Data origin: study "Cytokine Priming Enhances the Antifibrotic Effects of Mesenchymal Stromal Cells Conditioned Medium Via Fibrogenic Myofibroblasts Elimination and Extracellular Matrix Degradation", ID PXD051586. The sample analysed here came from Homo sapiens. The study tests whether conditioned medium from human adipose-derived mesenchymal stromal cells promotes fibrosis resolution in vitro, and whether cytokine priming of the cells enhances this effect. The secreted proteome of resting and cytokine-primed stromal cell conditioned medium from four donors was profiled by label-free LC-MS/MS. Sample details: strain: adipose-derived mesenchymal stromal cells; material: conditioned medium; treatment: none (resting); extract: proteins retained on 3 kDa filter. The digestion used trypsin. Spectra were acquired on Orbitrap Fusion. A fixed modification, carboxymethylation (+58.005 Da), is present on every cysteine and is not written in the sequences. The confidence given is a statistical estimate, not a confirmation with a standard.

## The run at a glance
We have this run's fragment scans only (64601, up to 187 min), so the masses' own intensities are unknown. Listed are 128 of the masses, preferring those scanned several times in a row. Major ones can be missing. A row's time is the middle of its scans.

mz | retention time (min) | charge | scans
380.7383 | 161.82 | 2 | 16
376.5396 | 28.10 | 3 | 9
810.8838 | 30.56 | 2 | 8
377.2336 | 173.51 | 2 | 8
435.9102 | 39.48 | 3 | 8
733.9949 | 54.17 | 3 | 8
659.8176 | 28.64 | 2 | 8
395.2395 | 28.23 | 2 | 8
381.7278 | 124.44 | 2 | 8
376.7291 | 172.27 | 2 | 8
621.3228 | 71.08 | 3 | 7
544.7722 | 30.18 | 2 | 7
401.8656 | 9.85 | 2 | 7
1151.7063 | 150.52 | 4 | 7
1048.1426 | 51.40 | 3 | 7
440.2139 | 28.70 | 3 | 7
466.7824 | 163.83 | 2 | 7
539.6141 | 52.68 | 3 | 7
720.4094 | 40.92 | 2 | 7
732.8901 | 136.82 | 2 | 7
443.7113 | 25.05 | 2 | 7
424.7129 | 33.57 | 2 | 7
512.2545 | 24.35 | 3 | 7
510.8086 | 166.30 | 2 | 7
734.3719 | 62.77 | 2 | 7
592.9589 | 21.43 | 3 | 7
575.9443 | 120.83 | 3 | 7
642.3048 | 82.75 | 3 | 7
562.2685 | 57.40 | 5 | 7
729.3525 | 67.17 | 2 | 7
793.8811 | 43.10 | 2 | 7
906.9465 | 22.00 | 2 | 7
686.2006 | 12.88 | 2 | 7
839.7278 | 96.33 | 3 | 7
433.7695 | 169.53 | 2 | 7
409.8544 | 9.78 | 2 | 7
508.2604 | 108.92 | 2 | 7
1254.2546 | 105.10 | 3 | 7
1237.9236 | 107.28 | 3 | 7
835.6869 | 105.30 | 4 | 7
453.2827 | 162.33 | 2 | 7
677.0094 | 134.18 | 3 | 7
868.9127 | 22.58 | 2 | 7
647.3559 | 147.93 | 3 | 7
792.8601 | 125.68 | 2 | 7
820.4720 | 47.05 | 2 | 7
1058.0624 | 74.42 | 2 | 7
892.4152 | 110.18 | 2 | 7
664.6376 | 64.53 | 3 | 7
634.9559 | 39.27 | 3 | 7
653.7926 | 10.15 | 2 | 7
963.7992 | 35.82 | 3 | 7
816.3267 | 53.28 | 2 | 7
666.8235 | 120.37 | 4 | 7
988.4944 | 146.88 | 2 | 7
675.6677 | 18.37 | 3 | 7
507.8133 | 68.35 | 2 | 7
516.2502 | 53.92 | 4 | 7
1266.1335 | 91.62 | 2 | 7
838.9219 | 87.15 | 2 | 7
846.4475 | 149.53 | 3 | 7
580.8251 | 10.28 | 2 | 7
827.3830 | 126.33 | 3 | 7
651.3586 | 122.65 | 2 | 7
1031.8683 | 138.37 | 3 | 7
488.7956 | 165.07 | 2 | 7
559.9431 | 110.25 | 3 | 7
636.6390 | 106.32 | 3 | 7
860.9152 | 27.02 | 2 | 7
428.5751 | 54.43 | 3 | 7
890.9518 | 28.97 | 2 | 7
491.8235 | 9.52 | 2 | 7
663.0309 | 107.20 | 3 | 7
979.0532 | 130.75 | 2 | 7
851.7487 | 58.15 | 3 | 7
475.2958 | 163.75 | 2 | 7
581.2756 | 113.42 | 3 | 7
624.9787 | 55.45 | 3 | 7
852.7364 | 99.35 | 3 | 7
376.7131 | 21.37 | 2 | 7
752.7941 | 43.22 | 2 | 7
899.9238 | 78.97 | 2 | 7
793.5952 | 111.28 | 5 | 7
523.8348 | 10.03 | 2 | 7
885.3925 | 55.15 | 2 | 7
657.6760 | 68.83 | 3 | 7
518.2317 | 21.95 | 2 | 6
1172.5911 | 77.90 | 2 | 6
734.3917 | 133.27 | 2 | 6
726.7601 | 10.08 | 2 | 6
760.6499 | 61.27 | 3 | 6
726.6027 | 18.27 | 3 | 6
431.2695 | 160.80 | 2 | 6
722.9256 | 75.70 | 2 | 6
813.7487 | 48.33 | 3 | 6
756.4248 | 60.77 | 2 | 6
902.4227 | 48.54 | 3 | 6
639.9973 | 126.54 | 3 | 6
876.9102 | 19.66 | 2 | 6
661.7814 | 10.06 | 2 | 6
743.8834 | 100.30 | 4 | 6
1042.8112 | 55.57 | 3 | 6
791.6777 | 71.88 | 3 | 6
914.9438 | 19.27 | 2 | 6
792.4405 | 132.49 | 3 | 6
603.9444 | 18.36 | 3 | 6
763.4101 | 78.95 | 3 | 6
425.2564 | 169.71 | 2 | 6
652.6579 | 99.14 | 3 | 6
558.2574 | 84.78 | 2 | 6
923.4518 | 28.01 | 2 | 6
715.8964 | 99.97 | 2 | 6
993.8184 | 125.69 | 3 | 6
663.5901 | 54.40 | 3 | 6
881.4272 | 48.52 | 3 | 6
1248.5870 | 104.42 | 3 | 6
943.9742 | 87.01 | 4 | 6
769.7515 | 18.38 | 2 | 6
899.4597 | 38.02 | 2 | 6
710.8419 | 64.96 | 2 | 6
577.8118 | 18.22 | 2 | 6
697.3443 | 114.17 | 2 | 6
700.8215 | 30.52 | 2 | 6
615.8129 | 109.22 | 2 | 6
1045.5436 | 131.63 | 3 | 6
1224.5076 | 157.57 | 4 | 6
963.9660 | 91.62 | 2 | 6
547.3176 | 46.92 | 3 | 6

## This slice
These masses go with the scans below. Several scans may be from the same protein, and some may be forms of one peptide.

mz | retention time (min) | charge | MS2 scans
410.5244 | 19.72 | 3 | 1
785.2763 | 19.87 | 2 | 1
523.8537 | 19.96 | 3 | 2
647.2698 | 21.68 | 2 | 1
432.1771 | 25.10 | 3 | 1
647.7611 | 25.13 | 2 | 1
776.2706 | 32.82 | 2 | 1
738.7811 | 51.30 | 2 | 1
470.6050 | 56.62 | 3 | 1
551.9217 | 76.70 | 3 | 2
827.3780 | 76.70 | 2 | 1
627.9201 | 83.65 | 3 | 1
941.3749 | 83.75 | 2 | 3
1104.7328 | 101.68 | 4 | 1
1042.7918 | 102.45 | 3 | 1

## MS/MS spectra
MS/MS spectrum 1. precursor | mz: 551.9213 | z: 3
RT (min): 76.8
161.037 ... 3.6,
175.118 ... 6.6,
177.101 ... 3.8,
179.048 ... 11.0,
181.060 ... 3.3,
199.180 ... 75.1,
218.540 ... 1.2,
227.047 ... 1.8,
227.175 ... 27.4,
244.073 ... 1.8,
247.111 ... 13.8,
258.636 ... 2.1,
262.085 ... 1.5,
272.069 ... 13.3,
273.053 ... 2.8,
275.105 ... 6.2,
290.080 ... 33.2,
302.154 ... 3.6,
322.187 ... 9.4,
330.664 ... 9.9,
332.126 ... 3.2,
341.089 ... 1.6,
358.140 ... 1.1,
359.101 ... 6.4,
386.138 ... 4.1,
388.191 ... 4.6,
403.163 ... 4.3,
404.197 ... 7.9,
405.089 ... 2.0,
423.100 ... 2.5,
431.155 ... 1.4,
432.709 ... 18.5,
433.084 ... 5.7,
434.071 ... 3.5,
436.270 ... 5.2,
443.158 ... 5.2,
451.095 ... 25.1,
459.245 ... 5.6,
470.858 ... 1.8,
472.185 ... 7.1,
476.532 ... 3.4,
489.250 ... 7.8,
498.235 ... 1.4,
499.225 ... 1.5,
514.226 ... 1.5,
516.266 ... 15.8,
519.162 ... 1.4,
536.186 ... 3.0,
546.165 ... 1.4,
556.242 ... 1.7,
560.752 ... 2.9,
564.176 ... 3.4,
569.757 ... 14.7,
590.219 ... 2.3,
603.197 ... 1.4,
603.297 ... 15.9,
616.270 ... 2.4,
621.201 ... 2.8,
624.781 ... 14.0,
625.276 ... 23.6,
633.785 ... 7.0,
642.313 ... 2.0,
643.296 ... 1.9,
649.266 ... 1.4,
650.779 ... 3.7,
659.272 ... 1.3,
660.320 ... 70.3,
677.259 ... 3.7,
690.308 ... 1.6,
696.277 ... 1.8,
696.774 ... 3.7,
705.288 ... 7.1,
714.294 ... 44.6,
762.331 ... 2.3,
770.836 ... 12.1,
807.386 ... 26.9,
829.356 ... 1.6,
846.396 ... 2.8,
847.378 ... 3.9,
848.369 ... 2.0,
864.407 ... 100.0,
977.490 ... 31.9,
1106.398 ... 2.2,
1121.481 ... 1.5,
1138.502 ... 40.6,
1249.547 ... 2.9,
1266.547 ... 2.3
Top candidate: LLCQCLGFGSGHFR, 99%
From: Fibronectin (FN1, P02751)
What each peak is: 864.407 (y8) | 199.180 (a2) | 660.320 (y6) | 714.294 (y12 2+) | 290.080 (int. CQ) | 977.490 (y9) | 227.175 (b2) | 807.386 (y7) | 451.095 (int. CQC) | 625.276 (y11-NH3 2+) | 432.709 (y8 2+) | 603.297 (y5) | 516.266 (y4) | 569.757 (y10 2+) | 624.781 (y11-H2O 2+) | 247.111 (int. LC-CO) | 770.836 (y13 2+) | 330.664 (y6 2+) | 322.187 (y2) | 404.197 (y7 2+) | 489.250 (y9 2+) | 705.288 (y12-H2O 2+) | 633.785 (y11 2+) | 175.118 (y1) | 275.105 (int. LC) | 459.245 (y3) | 388.191 (b3) | 403.163 (int. LCQ) | 677.259 (b5) | 302.154 (y5 2+) | 476.532 (y12 3+) | 564.176 (int. LCQC) | 332.126 (int. CLG) | 1249.547 (y11-NH3) | 560.752 (y10-H2O 2+) | 846.396 (y8-H2O) | 258.636 (y4 2+) | 642.313 (y6-H2O) | 643.296 (y6-NH3) | 829.356 (b7-H2O) | 514.226 (y13 3+) | 262.085 (int. CQ-CO) | 499.225 (b4-NH3) | 649.266 (a5) | 498.235 (b4-H2O)

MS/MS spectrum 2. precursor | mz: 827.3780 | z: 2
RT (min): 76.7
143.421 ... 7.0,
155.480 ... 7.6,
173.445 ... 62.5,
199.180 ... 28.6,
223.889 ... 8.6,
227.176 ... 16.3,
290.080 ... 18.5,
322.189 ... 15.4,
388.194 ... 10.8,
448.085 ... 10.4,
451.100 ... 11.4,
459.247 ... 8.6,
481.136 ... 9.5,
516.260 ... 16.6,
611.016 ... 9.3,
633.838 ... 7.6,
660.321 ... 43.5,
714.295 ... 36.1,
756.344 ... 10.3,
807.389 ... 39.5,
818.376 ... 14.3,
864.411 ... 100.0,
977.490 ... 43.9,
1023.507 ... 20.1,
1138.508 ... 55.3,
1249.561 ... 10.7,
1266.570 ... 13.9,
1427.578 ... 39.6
The same neutral mass as scan 1, at another charge and at about the same time. The peaks in common include scan 1's y2, y3, y4, y6, y7, y8, y9 and y12 2+.
Top candidate: LLCQCLGFGSGHFR, 99%
From: Fibronectin (FN1, P02751)
What each peak is: 864.411 (y8) | 1138.508 (b10) | 977.490 (y9) | 660.321 (y6) | 1427.578 (y12) | 807.389 (y7) | 714.295 (y12 2+) | 199.180 (a2) | 290.080 (int. CQ) | 516.260 (y4) | 227.176 (b2) | 322.189 (y2) | 818.376 (prec-H2O 2+) | 1266.570 (y11) | 388.194 (b3) | 1249.561 (y11-NH3) | 459.247 (y3)

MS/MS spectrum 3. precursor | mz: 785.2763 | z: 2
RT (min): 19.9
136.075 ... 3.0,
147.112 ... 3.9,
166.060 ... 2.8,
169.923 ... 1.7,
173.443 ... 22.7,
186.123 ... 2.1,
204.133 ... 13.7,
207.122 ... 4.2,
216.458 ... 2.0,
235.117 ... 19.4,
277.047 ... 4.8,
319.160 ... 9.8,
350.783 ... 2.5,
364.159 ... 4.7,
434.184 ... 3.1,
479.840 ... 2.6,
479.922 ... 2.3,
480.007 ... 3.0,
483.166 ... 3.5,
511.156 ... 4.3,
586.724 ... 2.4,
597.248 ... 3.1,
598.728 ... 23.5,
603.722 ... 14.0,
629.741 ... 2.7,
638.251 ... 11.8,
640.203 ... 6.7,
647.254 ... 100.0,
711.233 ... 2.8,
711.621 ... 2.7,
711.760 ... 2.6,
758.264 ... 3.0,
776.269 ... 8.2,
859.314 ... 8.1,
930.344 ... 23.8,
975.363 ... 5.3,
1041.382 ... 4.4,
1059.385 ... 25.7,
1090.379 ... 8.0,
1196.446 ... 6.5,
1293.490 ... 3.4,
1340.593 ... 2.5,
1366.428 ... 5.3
Top candidate: CDPHEATCYDDGK, 99%
From: Fibronectin (FN1, P02751)
What each peak is: 647.254 (y11 2+) | 1059.385 (y9) | 930.344 (y8) | 598.728 (y10 2+) | 235.117 (int. PH) | 204.133 (y2) | 638.251 (y11-H2O 2+) | 319.160 (y3) | 776.269 (prec-H2O 2+) | 859.314 (y7) | 640.203 (b5) | 1196.446 (y10) | 1366.428 (b11) | 277.047 (b2) | 364.159 (int. PHE) | 1041.382 (y9-H2O) | 511.156 (b4) | 207.122 (int. PH-CO) | 147.112 (y1) | 483.166 (a4) | 1293.490 (y11) | 434.184 (y4) | 597.248 (y5) | 758.264 (y6) | 136.075 (imm(Y)) | 711.233 (b6) | 186.123 (y2-H2O)

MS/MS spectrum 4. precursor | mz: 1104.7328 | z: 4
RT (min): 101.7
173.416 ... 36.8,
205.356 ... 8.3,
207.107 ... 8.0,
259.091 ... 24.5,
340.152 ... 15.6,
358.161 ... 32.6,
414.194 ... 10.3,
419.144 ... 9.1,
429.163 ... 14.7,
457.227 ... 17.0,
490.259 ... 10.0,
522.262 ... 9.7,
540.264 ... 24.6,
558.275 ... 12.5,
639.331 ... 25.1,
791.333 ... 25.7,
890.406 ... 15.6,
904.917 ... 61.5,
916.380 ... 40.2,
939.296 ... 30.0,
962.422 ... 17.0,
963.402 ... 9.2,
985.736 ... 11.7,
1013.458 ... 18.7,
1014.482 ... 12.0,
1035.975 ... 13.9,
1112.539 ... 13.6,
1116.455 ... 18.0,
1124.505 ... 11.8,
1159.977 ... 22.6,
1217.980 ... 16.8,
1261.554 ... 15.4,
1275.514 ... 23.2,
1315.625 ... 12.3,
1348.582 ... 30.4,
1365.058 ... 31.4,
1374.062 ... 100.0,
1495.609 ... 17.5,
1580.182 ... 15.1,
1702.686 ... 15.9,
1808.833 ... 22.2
Top candidate: EEVVTVGNSVNEGLNQPTDDSCFDPYTVSHYAVGDEWER, 90%
From: Fibronectin (FN1, P02751)
What each peak is: 1374.062 (y23 2+) | 904.917 (y15 2+) | 916.380 (y23 3+) | 358.161 (b3) | 1365.058 (y23-H2O 2+) | 1348.582 (y11) | 791.333 (y6) | 639.331 (b6-H2O) | 540.264 (b5-H2O) | 259.091 (b2) | 1159.977 (y19 2+) | 1808.833 (y15) | 1116.455 (y18 2+) | 457.227 (b4) | 962.422 (y16 2+) | 340.152 (b3-H2O) | 890.406 (y7) | 1261.554 (y10) | 1580.182 (y27 2+) | 429.163 (int. PTDD) | 1035.975 (y17 2+) | 558.275 (b5) | 1124.505 (y9)

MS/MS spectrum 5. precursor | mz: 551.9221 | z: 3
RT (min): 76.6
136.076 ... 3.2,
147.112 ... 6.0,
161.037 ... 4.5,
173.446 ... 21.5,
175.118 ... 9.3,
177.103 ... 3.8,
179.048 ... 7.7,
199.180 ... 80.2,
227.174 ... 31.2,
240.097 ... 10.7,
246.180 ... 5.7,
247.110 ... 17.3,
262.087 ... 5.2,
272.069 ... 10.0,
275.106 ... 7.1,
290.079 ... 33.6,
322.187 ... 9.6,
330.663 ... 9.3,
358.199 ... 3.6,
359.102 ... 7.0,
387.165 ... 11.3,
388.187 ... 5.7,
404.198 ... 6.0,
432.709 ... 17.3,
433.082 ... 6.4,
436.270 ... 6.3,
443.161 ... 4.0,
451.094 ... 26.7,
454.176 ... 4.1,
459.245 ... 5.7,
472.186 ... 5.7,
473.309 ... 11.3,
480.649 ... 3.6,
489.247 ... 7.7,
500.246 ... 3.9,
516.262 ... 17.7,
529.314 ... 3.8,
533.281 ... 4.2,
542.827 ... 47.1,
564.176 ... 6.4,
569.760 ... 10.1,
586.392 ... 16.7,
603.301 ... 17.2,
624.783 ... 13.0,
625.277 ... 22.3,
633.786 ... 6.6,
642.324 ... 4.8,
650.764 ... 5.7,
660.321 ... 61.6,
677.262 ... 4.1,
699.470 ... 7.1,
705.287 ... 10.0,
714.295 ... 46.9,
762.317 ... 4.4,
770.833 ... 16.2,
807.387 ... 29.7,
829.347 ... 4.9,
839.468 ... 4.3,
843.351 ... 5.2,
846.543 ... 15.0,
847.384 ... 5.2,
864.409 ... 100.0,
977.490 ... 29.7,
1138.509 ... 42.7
Same precursor as scan 1 and at about the same time. Shared peaks include that scan's y8, y8 2+, y9, y9 2+, y10 2+, y11 2+, y12 2+ and y13 2+.
Top candidate: LLCQCLGFGSGHFR, 99%
From: Fibronectin (FN1, P02751)
What each peak is: 864.409 (y8) | 199.180 (a2) | 660.321 (y6) | 714.295 (y12 2+) | 290.079 (int. CQ) | 227.174 (b2) | 807.387 (y7) | 977.490 (y9) | 451.094 (int. CQC) | 625.277 (y11-NH3 2+) | 516.262 (y4) | 432.709 (y8 2+) | 247.110 (int. LC-CO) | 603.301 (y5) | 770.833 (y13 2+) | 624.783 (y11-H2O 2+) | 569.760 (y10 2+) | 705.287 (y12-H2O 2+) | 322.187 (y2) | 175.118 (y1) | 330.663 (y6 2+) | 489.247 (y9 2+) | 275.106 (int. LC) | 633.786 (y11 2+) | 564.176 (int. LCQC) | 404.198 (y7 2+) | 459.245 (y3) | 388.187 (b3) | 262.087 (int. CQ-CO) | 829.347 (b7-H2O) | 762.317 (y13-NH3 2+) | 677.262 (b5)

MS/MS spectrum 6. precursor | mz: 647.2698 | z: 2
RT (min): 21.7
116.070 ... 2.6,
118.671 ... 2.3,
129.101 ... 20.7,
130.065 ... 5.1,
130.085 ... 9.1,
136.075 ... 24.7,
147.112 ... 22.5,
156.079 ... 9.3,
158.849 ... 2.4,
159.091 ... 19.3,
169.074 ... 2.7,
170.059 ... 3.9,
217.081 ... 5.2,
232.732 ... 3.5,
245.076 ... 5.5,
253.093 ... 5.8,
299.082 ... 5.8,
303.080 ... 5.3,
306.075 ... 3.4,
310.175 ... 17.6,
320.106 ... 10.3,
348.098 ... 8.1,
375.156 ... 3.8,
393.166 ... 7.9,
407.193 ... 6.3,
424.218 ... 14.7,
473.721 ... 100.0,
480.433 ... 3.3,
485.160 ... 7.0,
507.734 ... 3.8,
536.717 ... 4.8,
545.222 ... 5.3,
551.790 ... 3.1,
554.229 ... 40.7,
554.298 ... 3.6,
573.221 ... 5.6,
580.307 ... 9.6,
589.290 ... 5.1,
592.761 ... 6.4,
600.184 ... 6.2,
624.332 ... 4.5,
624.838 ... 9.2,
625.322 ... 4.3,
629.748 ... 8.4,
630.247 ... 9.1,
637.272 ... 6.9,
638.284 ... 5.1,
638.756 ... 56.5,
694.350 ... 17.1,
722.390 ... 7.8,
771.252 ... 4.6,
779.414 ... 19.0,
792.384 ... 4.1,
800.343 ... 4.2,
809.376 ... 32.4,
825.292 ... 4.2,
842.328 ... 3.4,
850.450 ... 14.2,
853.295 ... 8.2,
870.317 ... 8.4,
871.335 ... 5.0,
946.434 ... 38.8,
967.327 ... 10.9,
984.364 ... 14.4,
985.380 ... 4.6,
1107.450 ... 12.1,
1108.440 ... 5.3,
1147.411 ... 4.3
Top candidate: WCHDNGVNYK, 99%
From: Fibronectin (FN1, P02751)
What each peak is: 473.721 (y8 2+) | 638.756 (prec-NH3 2+) | 554.229 (y9 2+) | 946.434 (y8) | 809.376 (y7) | 136.075 (imm(Y)) | 147.112 (y1) | 129.101 (y1-H2O) | 159.091 (imm(W)) | 310.175 (y2) | 694.350 (y6) | 424.218 (y3) | 984.364 (b8) | 1107.450 (y9) | 967.327 (b8-NH3) | 320.106 (a2) | 580.307 (y5) | 130.085 (y1-NH3) | 870.317 (b7) | 853.295 (b7-NH3) | 348.098 (b2) | 485.160 (b3) | 407.193 (y3-NH3) | 600.184 (b4) | 299.082 (int. CH) | 253.093 (int. HD) | 545.222 (y9-H2O 2+) | 771.252 (b6) | 1147.411 (b9)

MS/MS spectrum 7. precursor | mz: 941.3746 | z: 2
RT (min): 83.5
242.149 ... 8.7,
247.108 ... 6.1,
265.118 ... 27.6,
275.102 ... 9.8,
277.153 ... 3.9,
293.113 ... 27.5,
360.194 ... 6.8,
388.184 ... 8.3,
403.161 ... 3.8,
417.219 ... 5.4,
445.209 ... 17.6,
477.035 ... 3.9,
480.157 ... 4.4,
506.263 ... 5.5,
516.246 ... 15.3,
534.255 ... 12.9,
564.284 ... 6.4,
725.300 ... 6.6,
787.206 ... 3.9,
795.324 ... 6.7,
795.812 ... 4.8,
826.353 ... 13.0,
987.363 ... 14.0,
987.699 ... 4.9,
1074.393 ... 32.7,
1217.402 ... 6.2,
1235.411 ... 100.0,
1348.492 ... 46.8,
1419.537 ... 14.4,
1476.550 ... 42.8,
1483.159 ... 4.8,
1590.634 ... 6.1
Top candidate: EYLGAICSCTCFGGQR, 99%
From: Fibronectin (FN1, P02751)
What each peak is: 1235.411 (y10) | 1348.492 (y11) | 1476.550 (y13) | 1074.393 (y9) | 265.118 (a2) | 293.113 (b2) | 445.209 (b4-H2O) | 516.246 (b5-H2O) | 1419.537 (y12) | 987.363 (y8) | 826.353 (y7) | 534.255 (b5) | 275.102 (b2-H2O) | 242.149 (int. LGA) | 388.184 (b3-H2O) | 360.194 (y3) | 795.324 (y14 2+) | 725.300 (y6) | 564.284 (y5) | 1217.402 (y10-H2O) | 506.263 (a5) | 417.219 (y4) | 277.153 (int. YL) | 403.161 (int. GAIC)

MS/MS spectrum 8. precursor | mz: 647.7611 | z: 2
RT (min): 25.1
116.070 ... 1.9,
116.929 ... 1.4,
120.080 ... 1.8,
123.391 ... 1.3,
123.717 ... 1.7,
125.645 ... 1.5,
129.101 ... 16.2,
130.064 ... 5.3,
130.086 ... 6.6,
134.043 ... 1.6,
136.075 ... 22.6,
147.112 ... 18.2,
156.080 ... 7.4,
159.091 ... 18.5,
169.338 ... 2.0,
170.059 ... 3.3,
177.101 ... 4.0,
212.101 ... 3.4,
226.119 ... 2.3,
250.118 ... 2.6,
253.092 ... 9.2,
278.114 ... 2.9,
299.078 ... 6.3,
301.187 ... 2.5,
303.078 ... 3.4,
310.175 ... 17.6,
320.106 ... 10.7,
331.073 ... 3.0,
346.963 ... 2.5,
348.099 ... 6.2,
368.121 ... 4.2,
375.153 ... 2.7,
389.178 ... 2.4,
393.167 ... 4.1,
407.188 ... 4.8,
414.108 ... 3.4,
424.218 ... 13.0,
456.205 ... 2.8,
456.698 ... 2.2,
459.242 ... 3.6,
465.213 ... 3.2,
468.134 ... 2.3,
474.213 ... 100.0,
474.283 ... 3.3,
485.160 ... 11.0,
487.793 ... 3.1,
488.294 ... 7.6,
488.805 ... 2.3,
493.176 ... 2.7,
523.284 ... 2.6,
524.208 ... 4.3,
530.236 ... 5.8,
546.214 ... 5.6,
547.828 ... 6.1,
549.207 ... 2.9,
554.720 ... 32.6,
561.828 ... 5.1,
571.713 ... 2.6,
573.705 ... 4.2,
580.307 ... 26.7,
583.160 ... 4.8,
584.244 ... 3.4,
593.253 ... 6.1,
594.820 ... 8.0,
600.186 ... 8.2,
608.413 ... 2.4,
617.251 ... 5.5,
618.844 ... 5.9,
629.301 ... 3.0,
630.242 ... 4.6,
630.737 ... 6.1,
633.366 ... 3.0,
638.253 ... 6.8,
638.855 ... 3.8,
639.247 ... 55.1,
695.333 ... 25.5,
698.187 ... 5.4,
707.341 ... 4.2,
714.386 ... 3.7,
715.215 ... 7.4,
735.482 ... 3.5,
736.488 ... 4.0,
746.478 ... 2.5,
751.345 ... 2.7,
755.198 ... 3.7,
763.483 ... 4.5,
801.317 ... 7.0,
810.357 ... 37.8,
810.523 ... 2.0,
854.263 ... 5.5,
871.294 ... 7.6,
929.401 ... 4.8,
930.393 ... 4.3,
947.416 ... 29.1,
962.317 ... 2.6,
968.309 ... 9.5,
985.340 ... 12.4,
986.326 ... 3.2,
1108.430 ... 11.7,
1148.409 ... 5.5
Against scan 6, this peptide measures about 0.98 Da heavier. Shared peaks include scan 6's b2, b3, b4, y1, y2, y3 and y5. Moved by the same mass: that scan's b7 to 871.294, b8 to 985.340, b9 to 1148.409, y6 to 695.333, y7 to 810.357.
Top candidate: WCHDN[Deamidated]GVNYK, 99%
From: Fibronectin (FN1, P02751)
What each peak is: 474.213 (y8 2+) | 639.247 (prec-NH3 2+) | 810.357 (y7) | 554.720 (y9 2+) | 947.416 (y8) | 580.307 (y5) | 695.333 (y6) | 136.075 (imm(Y)) | 159.091 (imm(W)) | 147.112 (y1) | 310.175 (y2) | 129.101 (y1-H2O) | 424.218 (y3) | 985.340 (b8) | 1108.430 (y9) | 485.160 (b3) | 320.106 (a2) | 968.309 (b8-NH3) | 253.092 (int. HD) | 600.186 (b4) | 871.294 (b7) | 715.215 (b5) | 130.086 (y1-NH3) | 299.078 (int. CH) | 348.099 (b2) | 546.214 (y9-NH3 2+) | 1148.409 (b9) | 854.263 (b7-NH3) | 698.187 (b5-NH3) | 929.401 (y8-H2O) | 407.188 (y3-NH3) | 930.393 (y8-NH3) | 368.121 (int. HDN[Deamidated]) | 755.198 (b6-NH3) | 414.108 (int. CHD) | 465.213 (y8-H2O 2+) | 278.114 (int. NY) | 493.176 (b8 2+) | 250.118 (int. NY-CO) | 523.284 (y4)

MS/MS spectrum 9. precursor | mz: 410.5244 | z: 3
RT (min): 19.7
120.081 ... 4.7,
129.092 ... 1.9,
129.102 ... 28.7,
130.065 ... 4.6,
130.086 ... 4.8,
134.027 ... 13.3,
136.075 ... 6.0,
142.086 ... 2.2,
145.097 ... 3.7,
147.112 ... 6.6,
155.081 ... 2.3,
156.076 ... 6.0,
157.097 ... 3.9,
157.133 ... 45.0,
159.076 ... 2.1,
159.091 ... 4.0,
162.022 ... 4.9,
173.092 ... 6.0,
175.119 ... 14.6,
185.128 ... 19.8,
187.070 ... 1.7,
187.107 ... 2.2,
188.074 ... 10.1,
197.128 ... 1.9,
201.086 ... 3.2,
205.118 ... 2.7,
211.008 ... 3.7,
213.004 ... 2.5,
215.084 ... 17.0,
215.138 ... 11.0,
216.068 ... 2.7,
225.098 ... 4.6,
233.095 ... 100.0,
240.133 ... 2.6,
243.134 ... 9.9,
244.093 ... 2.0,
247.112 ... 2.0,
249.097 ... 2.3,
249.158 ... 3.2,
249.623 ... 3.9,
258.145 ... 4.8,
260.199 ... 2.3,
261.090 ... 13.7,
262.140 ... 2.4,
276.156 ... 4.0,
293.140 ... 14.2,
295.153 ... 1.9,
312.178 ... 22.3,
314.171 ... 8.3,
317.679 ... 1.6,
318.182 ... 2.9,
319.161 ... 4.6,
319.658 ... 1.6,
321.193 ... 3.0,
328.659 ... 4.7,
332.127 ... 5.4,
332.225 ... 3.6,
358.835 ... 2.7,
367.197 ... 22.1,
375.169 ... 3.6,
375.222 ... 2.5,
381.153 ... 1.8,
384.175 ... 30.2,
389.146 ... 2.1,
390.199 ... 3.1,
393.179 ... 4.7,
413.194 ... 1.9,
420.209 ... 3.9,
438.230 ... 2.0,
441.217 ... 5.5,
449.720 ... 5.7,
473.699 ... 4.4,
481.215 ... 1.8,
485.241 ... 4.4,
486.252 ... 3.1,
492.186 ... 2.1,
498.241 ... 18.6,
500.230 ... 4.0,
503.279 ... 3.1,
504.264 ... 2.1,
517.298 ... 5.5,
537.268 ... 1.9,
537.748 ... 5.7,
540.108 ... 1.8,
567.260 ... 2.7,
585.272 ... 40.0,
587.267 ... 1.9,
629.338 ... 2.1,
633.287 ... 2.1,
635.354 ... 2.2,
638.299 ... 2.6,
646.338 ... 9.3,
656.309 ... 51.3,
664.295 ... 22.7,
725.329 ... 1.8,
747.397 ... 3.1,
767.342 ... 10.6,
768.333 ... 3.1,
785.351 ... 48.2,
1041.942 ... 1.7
Top candidate: CVALEASGEHR, 99%
From: Endosialin (CD248, Q9HCU0)
What each peak is: 233.095 (a2) | 656.309 (y6) | 785.351 (y7) | 157.133 (int. AL-CO) | 585.272 (y5) | 384.175 (y7-H2O 2+) | 312.178 (y2) | 185.128 (int. AL) | 498.241 (y4) | 175.119 (y1) | 293.140 (y5 2+) | 261.090 (b2) | 134.027 (a1) | 215.138 (int. LE-CO) | 767.342 (y7-H2O) | 243.134 (int. LE) | 314.171 (int. ALE) | 173.092 (int. EA-CO) | 449.720 (y8 2+) | 441.217 (y3) | 332.127 (b3) | 393.179 (y7 2+) | 328.659 (y6 2+) | 485.241 (y9 2+) | 249.623 (y4 2+) | 201.086 (int. EA) | 768.333 (y7-NH3) | 567.260 (y5-H2O) | 638.299 (y6-H2O) | 159.076 (int. AS) | 295.153 (y2-NH3) | 481.215 (y4-NH3) | 187.070 (int. GE)

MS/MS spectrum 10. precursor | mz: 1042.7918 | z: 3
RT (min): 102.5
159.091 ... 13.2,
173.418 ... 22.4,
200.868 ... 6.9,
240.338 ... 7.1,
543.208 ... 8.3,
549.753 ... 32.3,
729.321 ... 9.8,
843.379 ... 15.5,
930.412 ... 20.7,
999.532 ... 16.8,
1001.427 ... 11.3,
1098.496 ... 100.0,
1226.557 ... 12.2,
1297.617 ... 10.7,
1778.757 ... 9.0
Top candidate: GFTWTTGDQDTAFTNWAQPASGGPCPAQR, 90%
From: Endosialin (CD248, Q9HCU0)
What each peak is: 1098.496 (y11) | 549.753 (y11 2+) | 930.412 (y9) | 843.379 (y8) | 159.091 (imm(W)) | 1226.557 (y12) | 1297.617 (y13) | 729.321 (y6)

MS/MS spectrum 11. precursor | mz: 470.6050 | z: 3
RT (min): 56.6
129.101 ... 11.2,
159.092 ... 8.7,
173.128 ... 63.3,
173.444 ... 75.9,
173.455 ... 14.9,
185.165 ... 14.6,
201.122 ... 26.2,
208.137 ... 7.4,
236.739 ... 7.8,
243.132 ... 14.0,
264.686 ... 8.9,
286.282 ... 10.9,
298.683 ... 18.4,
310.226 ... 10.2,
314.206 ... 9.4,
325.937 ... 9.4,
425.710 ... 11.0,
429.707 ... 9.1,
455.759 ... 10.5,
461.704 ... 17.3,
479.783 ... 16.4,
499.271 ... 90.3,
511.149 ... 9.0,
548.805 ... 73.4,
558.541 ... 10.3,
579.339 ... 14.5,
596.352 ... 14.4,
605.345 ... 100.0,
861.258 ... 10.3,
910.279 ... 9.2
Top candidate: SLLVSWQPPRAR, 90%
From: Fibronectin (FN1, P02751)
What each peak is: 605.345 (y10 2+) | 499.271 (y8 2+) | 548.805 (y9 2+) | 173.128 (a2) | 201.122 (b2) | 298.683 (y5 2+) | 579.339 (y5-NH3) | 596.352 (y5) | 455.759 (y7 2+) | 314.206 (b3) | 159.092 (imm(W))

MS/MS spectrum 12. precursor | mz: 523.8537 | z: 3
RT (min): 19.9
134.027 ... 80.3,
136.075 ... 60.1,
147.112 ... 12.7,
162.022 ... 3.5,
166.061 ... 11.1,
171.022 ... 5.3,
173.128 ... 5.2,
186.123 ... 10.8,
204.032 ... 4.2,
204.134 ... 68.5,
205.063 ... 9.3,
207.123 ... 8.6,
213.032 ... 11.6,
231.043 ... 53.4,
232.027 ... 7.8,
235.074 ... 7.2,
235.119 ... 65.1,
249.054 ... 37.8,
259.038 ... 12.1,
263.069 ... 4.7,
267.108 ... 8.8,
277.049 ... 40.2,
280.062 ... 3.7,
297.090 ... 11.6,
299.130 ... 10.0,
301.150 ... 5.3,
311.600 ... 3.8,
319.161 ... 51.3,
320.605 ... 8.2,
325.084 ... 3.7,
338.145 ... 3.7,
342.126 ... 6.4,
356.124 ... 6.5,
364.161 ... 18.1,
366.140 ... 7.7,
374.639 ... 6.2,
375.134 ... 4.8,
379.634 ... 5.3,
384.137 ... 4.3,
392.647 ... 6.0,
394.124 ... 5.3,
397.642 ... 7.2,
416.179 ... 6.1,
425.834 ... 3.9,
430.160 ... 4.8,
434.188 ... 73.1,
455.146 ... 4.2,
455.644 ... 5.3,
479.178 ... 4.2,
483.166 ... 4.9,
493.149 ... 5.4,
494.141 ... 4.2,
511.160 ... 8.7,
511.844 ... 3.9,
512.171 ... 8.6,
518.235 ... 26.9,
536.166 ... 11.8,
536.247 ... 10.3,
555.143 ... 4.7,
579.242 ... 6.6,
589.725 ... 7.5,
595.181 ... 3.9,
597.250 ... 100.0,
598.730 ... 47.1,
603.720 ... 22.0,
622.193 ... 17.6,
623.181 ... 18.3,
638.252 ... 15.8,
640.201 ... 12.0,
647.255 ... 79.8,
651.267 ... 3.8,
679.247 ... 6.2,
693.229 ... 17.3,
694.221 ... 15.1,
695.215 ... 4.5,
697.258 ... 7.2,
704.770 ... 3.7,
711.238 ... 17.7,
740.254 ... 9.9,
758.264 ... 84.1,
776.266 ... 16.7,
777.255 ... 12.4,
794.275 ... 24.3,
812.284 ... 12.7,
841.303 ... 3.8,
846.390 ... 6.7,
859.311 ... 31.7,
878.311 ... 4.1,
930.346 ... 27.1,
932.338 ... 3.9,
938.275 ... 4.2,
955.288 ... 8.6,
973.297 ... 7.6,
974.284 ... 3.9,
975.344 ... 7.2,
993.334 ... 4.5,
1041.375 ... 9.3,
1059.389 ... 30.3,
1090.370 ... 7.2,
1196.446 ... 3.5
Same neutral mass as scan 3, in a different charge state and at about the same time. The peaks in common include scan 3's y5, y6, y7, y8, y9, y10, y10 2+ and y11 2+.
Top candidate: CDPHEATCYDDGK, 99%
From: Fibronectin (FN1, P02751)
What each peak is: 597.250 (y5) | 758.264 (y6) | 134.027 (a1) | 647.255 (y11 2+) | 434.188 (y4) | 204.134 (y2) | 235.119 (int. PH) | 136.075 (imm(Y)) | 319.161 (y3) | 598.730 (y10 2+) | 277.049 (b2) | 249.054 (a2) | 859.311 (y7) | 1059.389 (y9) | 930.346 (y8) | 794.275 (b7-H2O) | 364.161 (int. PHE) | 711.238 (b6) | 622.193 (b5-H2O) | 693.229 (b6-H2O) | 638.252 (y11-H2O 2+) | 812.284 (b7) | 147.112 (y1) | 259.038 (b2-H2O) | 640.201 (b5) | 297.090 (int. CY-CO) | 186.123 (y2-H2O) | 536.247 (int. PHEAT) | 299.130 (y5 2+) | 740.254 (y6-H2O) | 1041.375 (y9-H2O) | 267.108 (int. HE) | 511.160 (b4) | 955.288 (b8-H2O) | 207.123 (int. PH-CO) | 320.605 (b5 2+) | 973.297 (b8) | 589.725 (y10-H2O 2+) | 235.074 (int. TC-CO) | 397.642 (b7-H2O 2+) | 697.258 (int. PHEATC) | 579.242 (y5-H2O) | 356.124 (b6 2+) | 416.179 (y4-H2O) | 493.149 (b4-H2O) | 301.150 (y3-H2O) | 379.634 (y6 2+) | 394.124 (int. YDD) | 483.166 (a4) | 430.160 (y7 2+) | 263.069 (int. TC) | 311.600 (b5-H2O 2+) | 841.303 (y7-H2O) | 325.084 (int. CY) | 704.770 (y12 2+) | 338.145 (int. HEA) | 1196.446 (y10)

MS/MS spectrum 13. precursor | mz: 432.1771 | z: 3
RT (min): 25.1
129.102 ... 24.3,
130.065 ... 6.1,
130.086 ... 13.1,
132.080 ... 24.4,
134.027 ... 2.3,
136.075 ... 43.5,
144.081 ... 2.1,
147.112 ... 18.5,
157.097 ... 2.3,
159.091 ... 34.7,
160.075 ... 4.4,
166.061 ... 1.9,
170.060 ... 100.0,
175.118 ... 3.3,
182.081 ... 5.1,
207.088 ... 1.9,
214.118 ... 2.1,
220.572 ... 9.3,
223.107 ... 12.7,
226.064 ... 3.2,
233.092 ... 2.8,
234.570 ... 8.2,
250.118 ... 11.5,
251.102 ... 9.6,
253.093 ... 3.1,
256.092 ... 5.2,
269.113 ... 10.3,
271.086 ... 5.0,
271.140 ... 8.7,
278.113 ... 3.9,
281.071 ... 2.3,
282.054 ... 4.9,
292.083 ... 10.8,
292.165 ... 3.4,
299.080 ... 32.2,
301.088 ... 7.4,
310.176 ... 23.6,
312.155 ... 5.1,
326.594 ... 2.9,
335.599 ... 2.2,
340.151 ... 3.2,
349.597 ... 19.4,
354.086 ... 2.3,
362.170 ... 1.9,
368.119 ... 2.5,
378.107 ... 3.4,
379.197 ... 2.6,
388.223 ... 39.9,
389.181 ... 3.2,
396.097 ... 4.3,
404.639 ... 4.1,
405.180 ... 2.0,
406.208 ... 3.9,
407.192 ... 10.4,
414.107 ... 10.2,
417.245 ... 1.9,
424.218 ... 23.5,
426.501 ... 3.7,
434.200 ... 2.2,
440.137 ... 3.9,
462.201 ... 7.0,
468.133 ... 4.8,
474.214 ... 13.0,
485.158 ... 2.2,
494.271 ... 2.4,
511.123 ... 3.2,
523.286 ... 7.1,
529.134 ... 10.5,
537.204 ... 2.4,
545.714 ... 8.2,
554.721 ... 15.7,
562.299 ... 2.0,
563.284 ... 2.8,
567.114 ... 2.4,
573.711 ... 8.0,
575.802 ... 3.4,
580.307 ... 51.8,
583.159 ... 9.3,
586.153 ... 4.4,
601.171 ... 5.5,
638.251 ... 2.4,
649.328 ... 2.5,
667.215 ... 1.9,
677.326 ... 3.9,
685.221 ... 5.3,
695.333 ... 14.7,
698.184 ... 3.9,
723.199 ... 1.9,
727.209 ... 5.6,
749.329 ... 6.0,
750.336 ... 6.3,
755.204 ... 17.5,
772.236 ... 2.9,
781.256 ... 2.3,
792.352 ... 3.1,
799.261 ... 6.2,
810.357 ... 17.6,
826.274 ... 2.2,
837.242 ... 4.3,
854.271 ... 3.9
Same neutral mass as scan 8, in a different charge state and at about the same time. Recurring here: that scan's y2, y3, y4, y5, y6, y7, y8 2+ and y9 2+.
Top candidate: WCHDN[Deamidated]GVNYK, 98%
From: Fibronectin (FN1, P02751)
What each peak is: 580.307 (y5) | 136.075 (imm(Y)) | 159.091 (imm(W)) | 129.102 (y1-H2O) | 310.176 (y2) | 424.218 (y3) | 349.597 (b5-NH3 2+) | 147.112 (y1) | 810.357 (y7) | 755.204 (b6-NH3) | 554.721 (y9 2+) | 695.333 (y6) | 130.086 (y1-NH3) | 474.214 (y8 2+) | 529.134 (int. CHDN[Deamidated]) | 407.192 (y3-NH3) | 414.107 (int. CHD) | 271.140 (int. GVN) | 545.714 (y9-H2O 2+) | 523.286 (y4) | 698.184 (b5-NH3) | 406.208 (y3-H2O) | 854.271 (b7-NH3) | 426.501 (prec-NH3 3+) | 292.165 (y2-H2O) | 378.107 (b6-NH3 2+) | 792.352 (y7-H2O) | 772.236 (b6) | 563.284 (y5-NH3) | 368.119 (int. HDN[Deamidated]) | 485.158 (b3) | 434.200 (int. GVNY)

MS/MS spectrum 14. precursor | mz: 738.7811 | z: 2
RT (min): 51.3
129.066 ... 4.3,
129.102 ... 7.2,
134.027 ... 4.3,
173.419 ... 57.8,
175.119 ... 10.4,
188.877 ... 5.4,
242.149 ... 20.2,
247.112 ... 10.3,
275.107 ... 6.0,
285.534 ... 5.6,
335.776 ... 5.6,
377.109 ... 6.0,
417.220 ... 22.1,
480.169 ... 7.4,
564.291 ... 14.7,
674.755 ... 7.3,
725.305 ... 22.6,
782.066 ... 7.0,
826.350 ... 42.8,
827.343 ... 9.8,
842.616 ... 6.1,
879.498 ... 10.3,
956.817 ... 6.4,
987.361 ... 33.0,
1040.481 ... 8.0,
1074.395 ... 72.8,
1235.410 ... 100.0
Relative to scan 7, the neutral mass is about 405.19 Da lighter. Shared peaks include scan 7's y4, y5, y6, y7, y8, y9 and y10. Moved by the same mass: scan 7's b5 to 129.066 (b2 here).
Top candidate: GAICSCTCFGGQR, 99%
From: Fibronectin (FN1, P02751)
What each peak is: 1235.410 (y10) | 1074.395 (y9) | 826.350 (y7) | 987.361 (y8) | 725.305 (y6) | 417.220 (y4) | 242.149 (b3) | 564.291 (y5) | 175.119 (y1) | 247.112 (int. IC-CO) | 674.755 (y11 2+) | 275.107 (int. IC) | 129.066 (b2)

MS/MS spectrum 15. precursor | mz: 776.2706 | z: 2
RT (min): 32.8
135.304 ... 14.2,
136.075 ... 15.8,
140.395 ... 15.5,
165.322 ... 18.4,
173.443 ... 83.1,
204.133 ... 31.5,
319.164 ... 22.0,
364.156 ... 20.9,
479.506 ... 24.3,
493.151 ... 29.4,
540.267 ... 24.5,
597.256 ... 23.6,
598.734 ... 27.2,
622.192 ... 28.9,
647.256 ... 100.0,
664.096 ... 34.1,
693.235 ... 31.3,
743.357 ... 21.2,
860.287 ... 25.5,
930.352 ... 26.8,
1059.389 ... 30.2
Compared with scan 3, the neutral mass is about 18.01 Da lighter. The peaks in common include that scan's y2, y3, y5, y8, y9, y10 2+ and y11 2+. Shifted by that mass: scan 3's b4 to 493.151, b5 to 622.192, b6 to 693.235.
Top candidate: CD[Dehydrated]PHEATCYDDGK, 90%
From: Fibronectin (FN1, P02751)
What each peak is: 647.256 (y11 2+) | 204.133 (y2) | 693.235 (b6) | 1059.389 (y9) | 493.151 (b4) | 622.192 (b5) | 598.734 (y10 2+) | 930.352 (y8) | 597.256 (y5) | 319.164 (y3) | 136.075 (imm(Y))

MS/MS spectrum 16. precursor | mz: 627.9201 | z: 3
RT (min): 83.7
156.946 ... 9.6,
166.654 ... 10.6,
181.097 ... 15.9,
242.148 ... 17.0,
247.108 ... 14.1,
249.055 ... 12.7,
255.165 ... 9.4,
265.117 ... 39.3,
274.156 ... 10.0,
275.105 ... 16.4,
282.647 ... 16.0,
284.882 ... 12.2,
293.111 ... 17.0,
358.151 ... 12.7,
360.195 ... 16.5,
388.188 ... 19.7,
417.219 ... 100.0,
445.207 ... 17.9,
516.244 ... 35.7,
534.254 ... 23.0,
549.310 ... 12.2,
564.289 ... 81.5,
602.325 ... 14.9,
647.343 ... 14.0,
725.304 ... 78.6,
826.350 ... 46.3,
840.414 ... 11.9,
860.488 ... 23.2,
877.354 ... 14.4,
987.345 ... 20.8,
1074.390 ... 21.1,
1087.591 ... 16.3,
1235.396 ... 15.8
Same neutral mass as scan 7, in a different charge state and at about the same time. Recurring here: scan 7's b5, y3, y4, y5, y6, y7, y9 and y10.
Top candidate: EYLGAICSCTCFGGQR, 99%
From: Fibronectin (FN1, P02751)
What each peak is: 417.219 (y4) | 564.289 (y5) | 725.304 (y6) | 826.350 (y7) | 265.117 (a2) | 516.244 (b5-H2O) | 534.254 (b5) | 1074.390 (y9) | 388.188 (b3-H2O) | 445.207 (b4-H2O) | 293.111 (b2) | 242.148 (int. LGA) | 360.195 (y3) | 275.105 (b2-H2O) | 282.647 (y5 2+) | 1235.396 (y10) | 647.343 (b6) | 249.055 (int. CS)

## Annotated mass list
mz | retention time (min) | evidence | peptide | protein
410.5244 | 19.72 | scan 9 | CVALEASGEHR | CD248
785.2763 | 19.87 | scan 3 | CDPHEATCYDDGK | FN1
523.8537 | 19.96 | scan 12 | CDPHEATCYDDGK | FN1
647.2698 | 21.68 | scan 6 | WCHDNGVNYK | FN1
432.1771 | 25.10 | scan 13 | WCHDN[Deamidated]GVNYK | FN1
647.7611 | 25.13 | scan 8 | WCHDN[Deamidated]GVNYK | FN1
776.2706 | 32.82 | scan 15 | CD[Dehydrated]PHEATCYDDGK | FN1
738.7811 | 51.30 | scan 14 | GAICSCTCFGGQR | FN1
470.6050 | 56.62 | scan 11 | SLLVSWQPPRAR | FN1
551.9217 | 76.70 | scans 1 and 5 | LLCQCLGFGSGHFR | FN1
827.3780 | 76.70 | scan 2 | LLCQCLGFGSGHFR | FN1
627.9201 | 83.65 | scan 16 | EYLGAICSCTCFGGQR | FN1
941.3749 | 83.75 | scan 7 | EYLGAICSCTCFGGQR | FN1
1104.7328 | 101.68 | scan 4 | EEVVTVGNSVNEGLNQPTDDSCFDPYTVSHYAVGDEWER | FN1
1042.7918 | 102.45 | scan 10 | GFTWTTGDQDTAFTNWAQPASGGPCPAQR | CD248

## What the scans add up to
- Scans 1, 2, 3, 4, 5, 6, 7, 8, 11, 12, 13, 14, 15 and 16: 7 peptides of Fibronectin (FN1, P02751). These scans cover residues 2009-2020, 2276-2314, 2322-2335, 2341-2350, 2379-2391 and 2402-2417 of its 2477 residues.
- Scans 9 and 10: 2 peptides of Endosialin (CD248, Q9HCU0). These scans cover residues 102-141 of its 757 residues.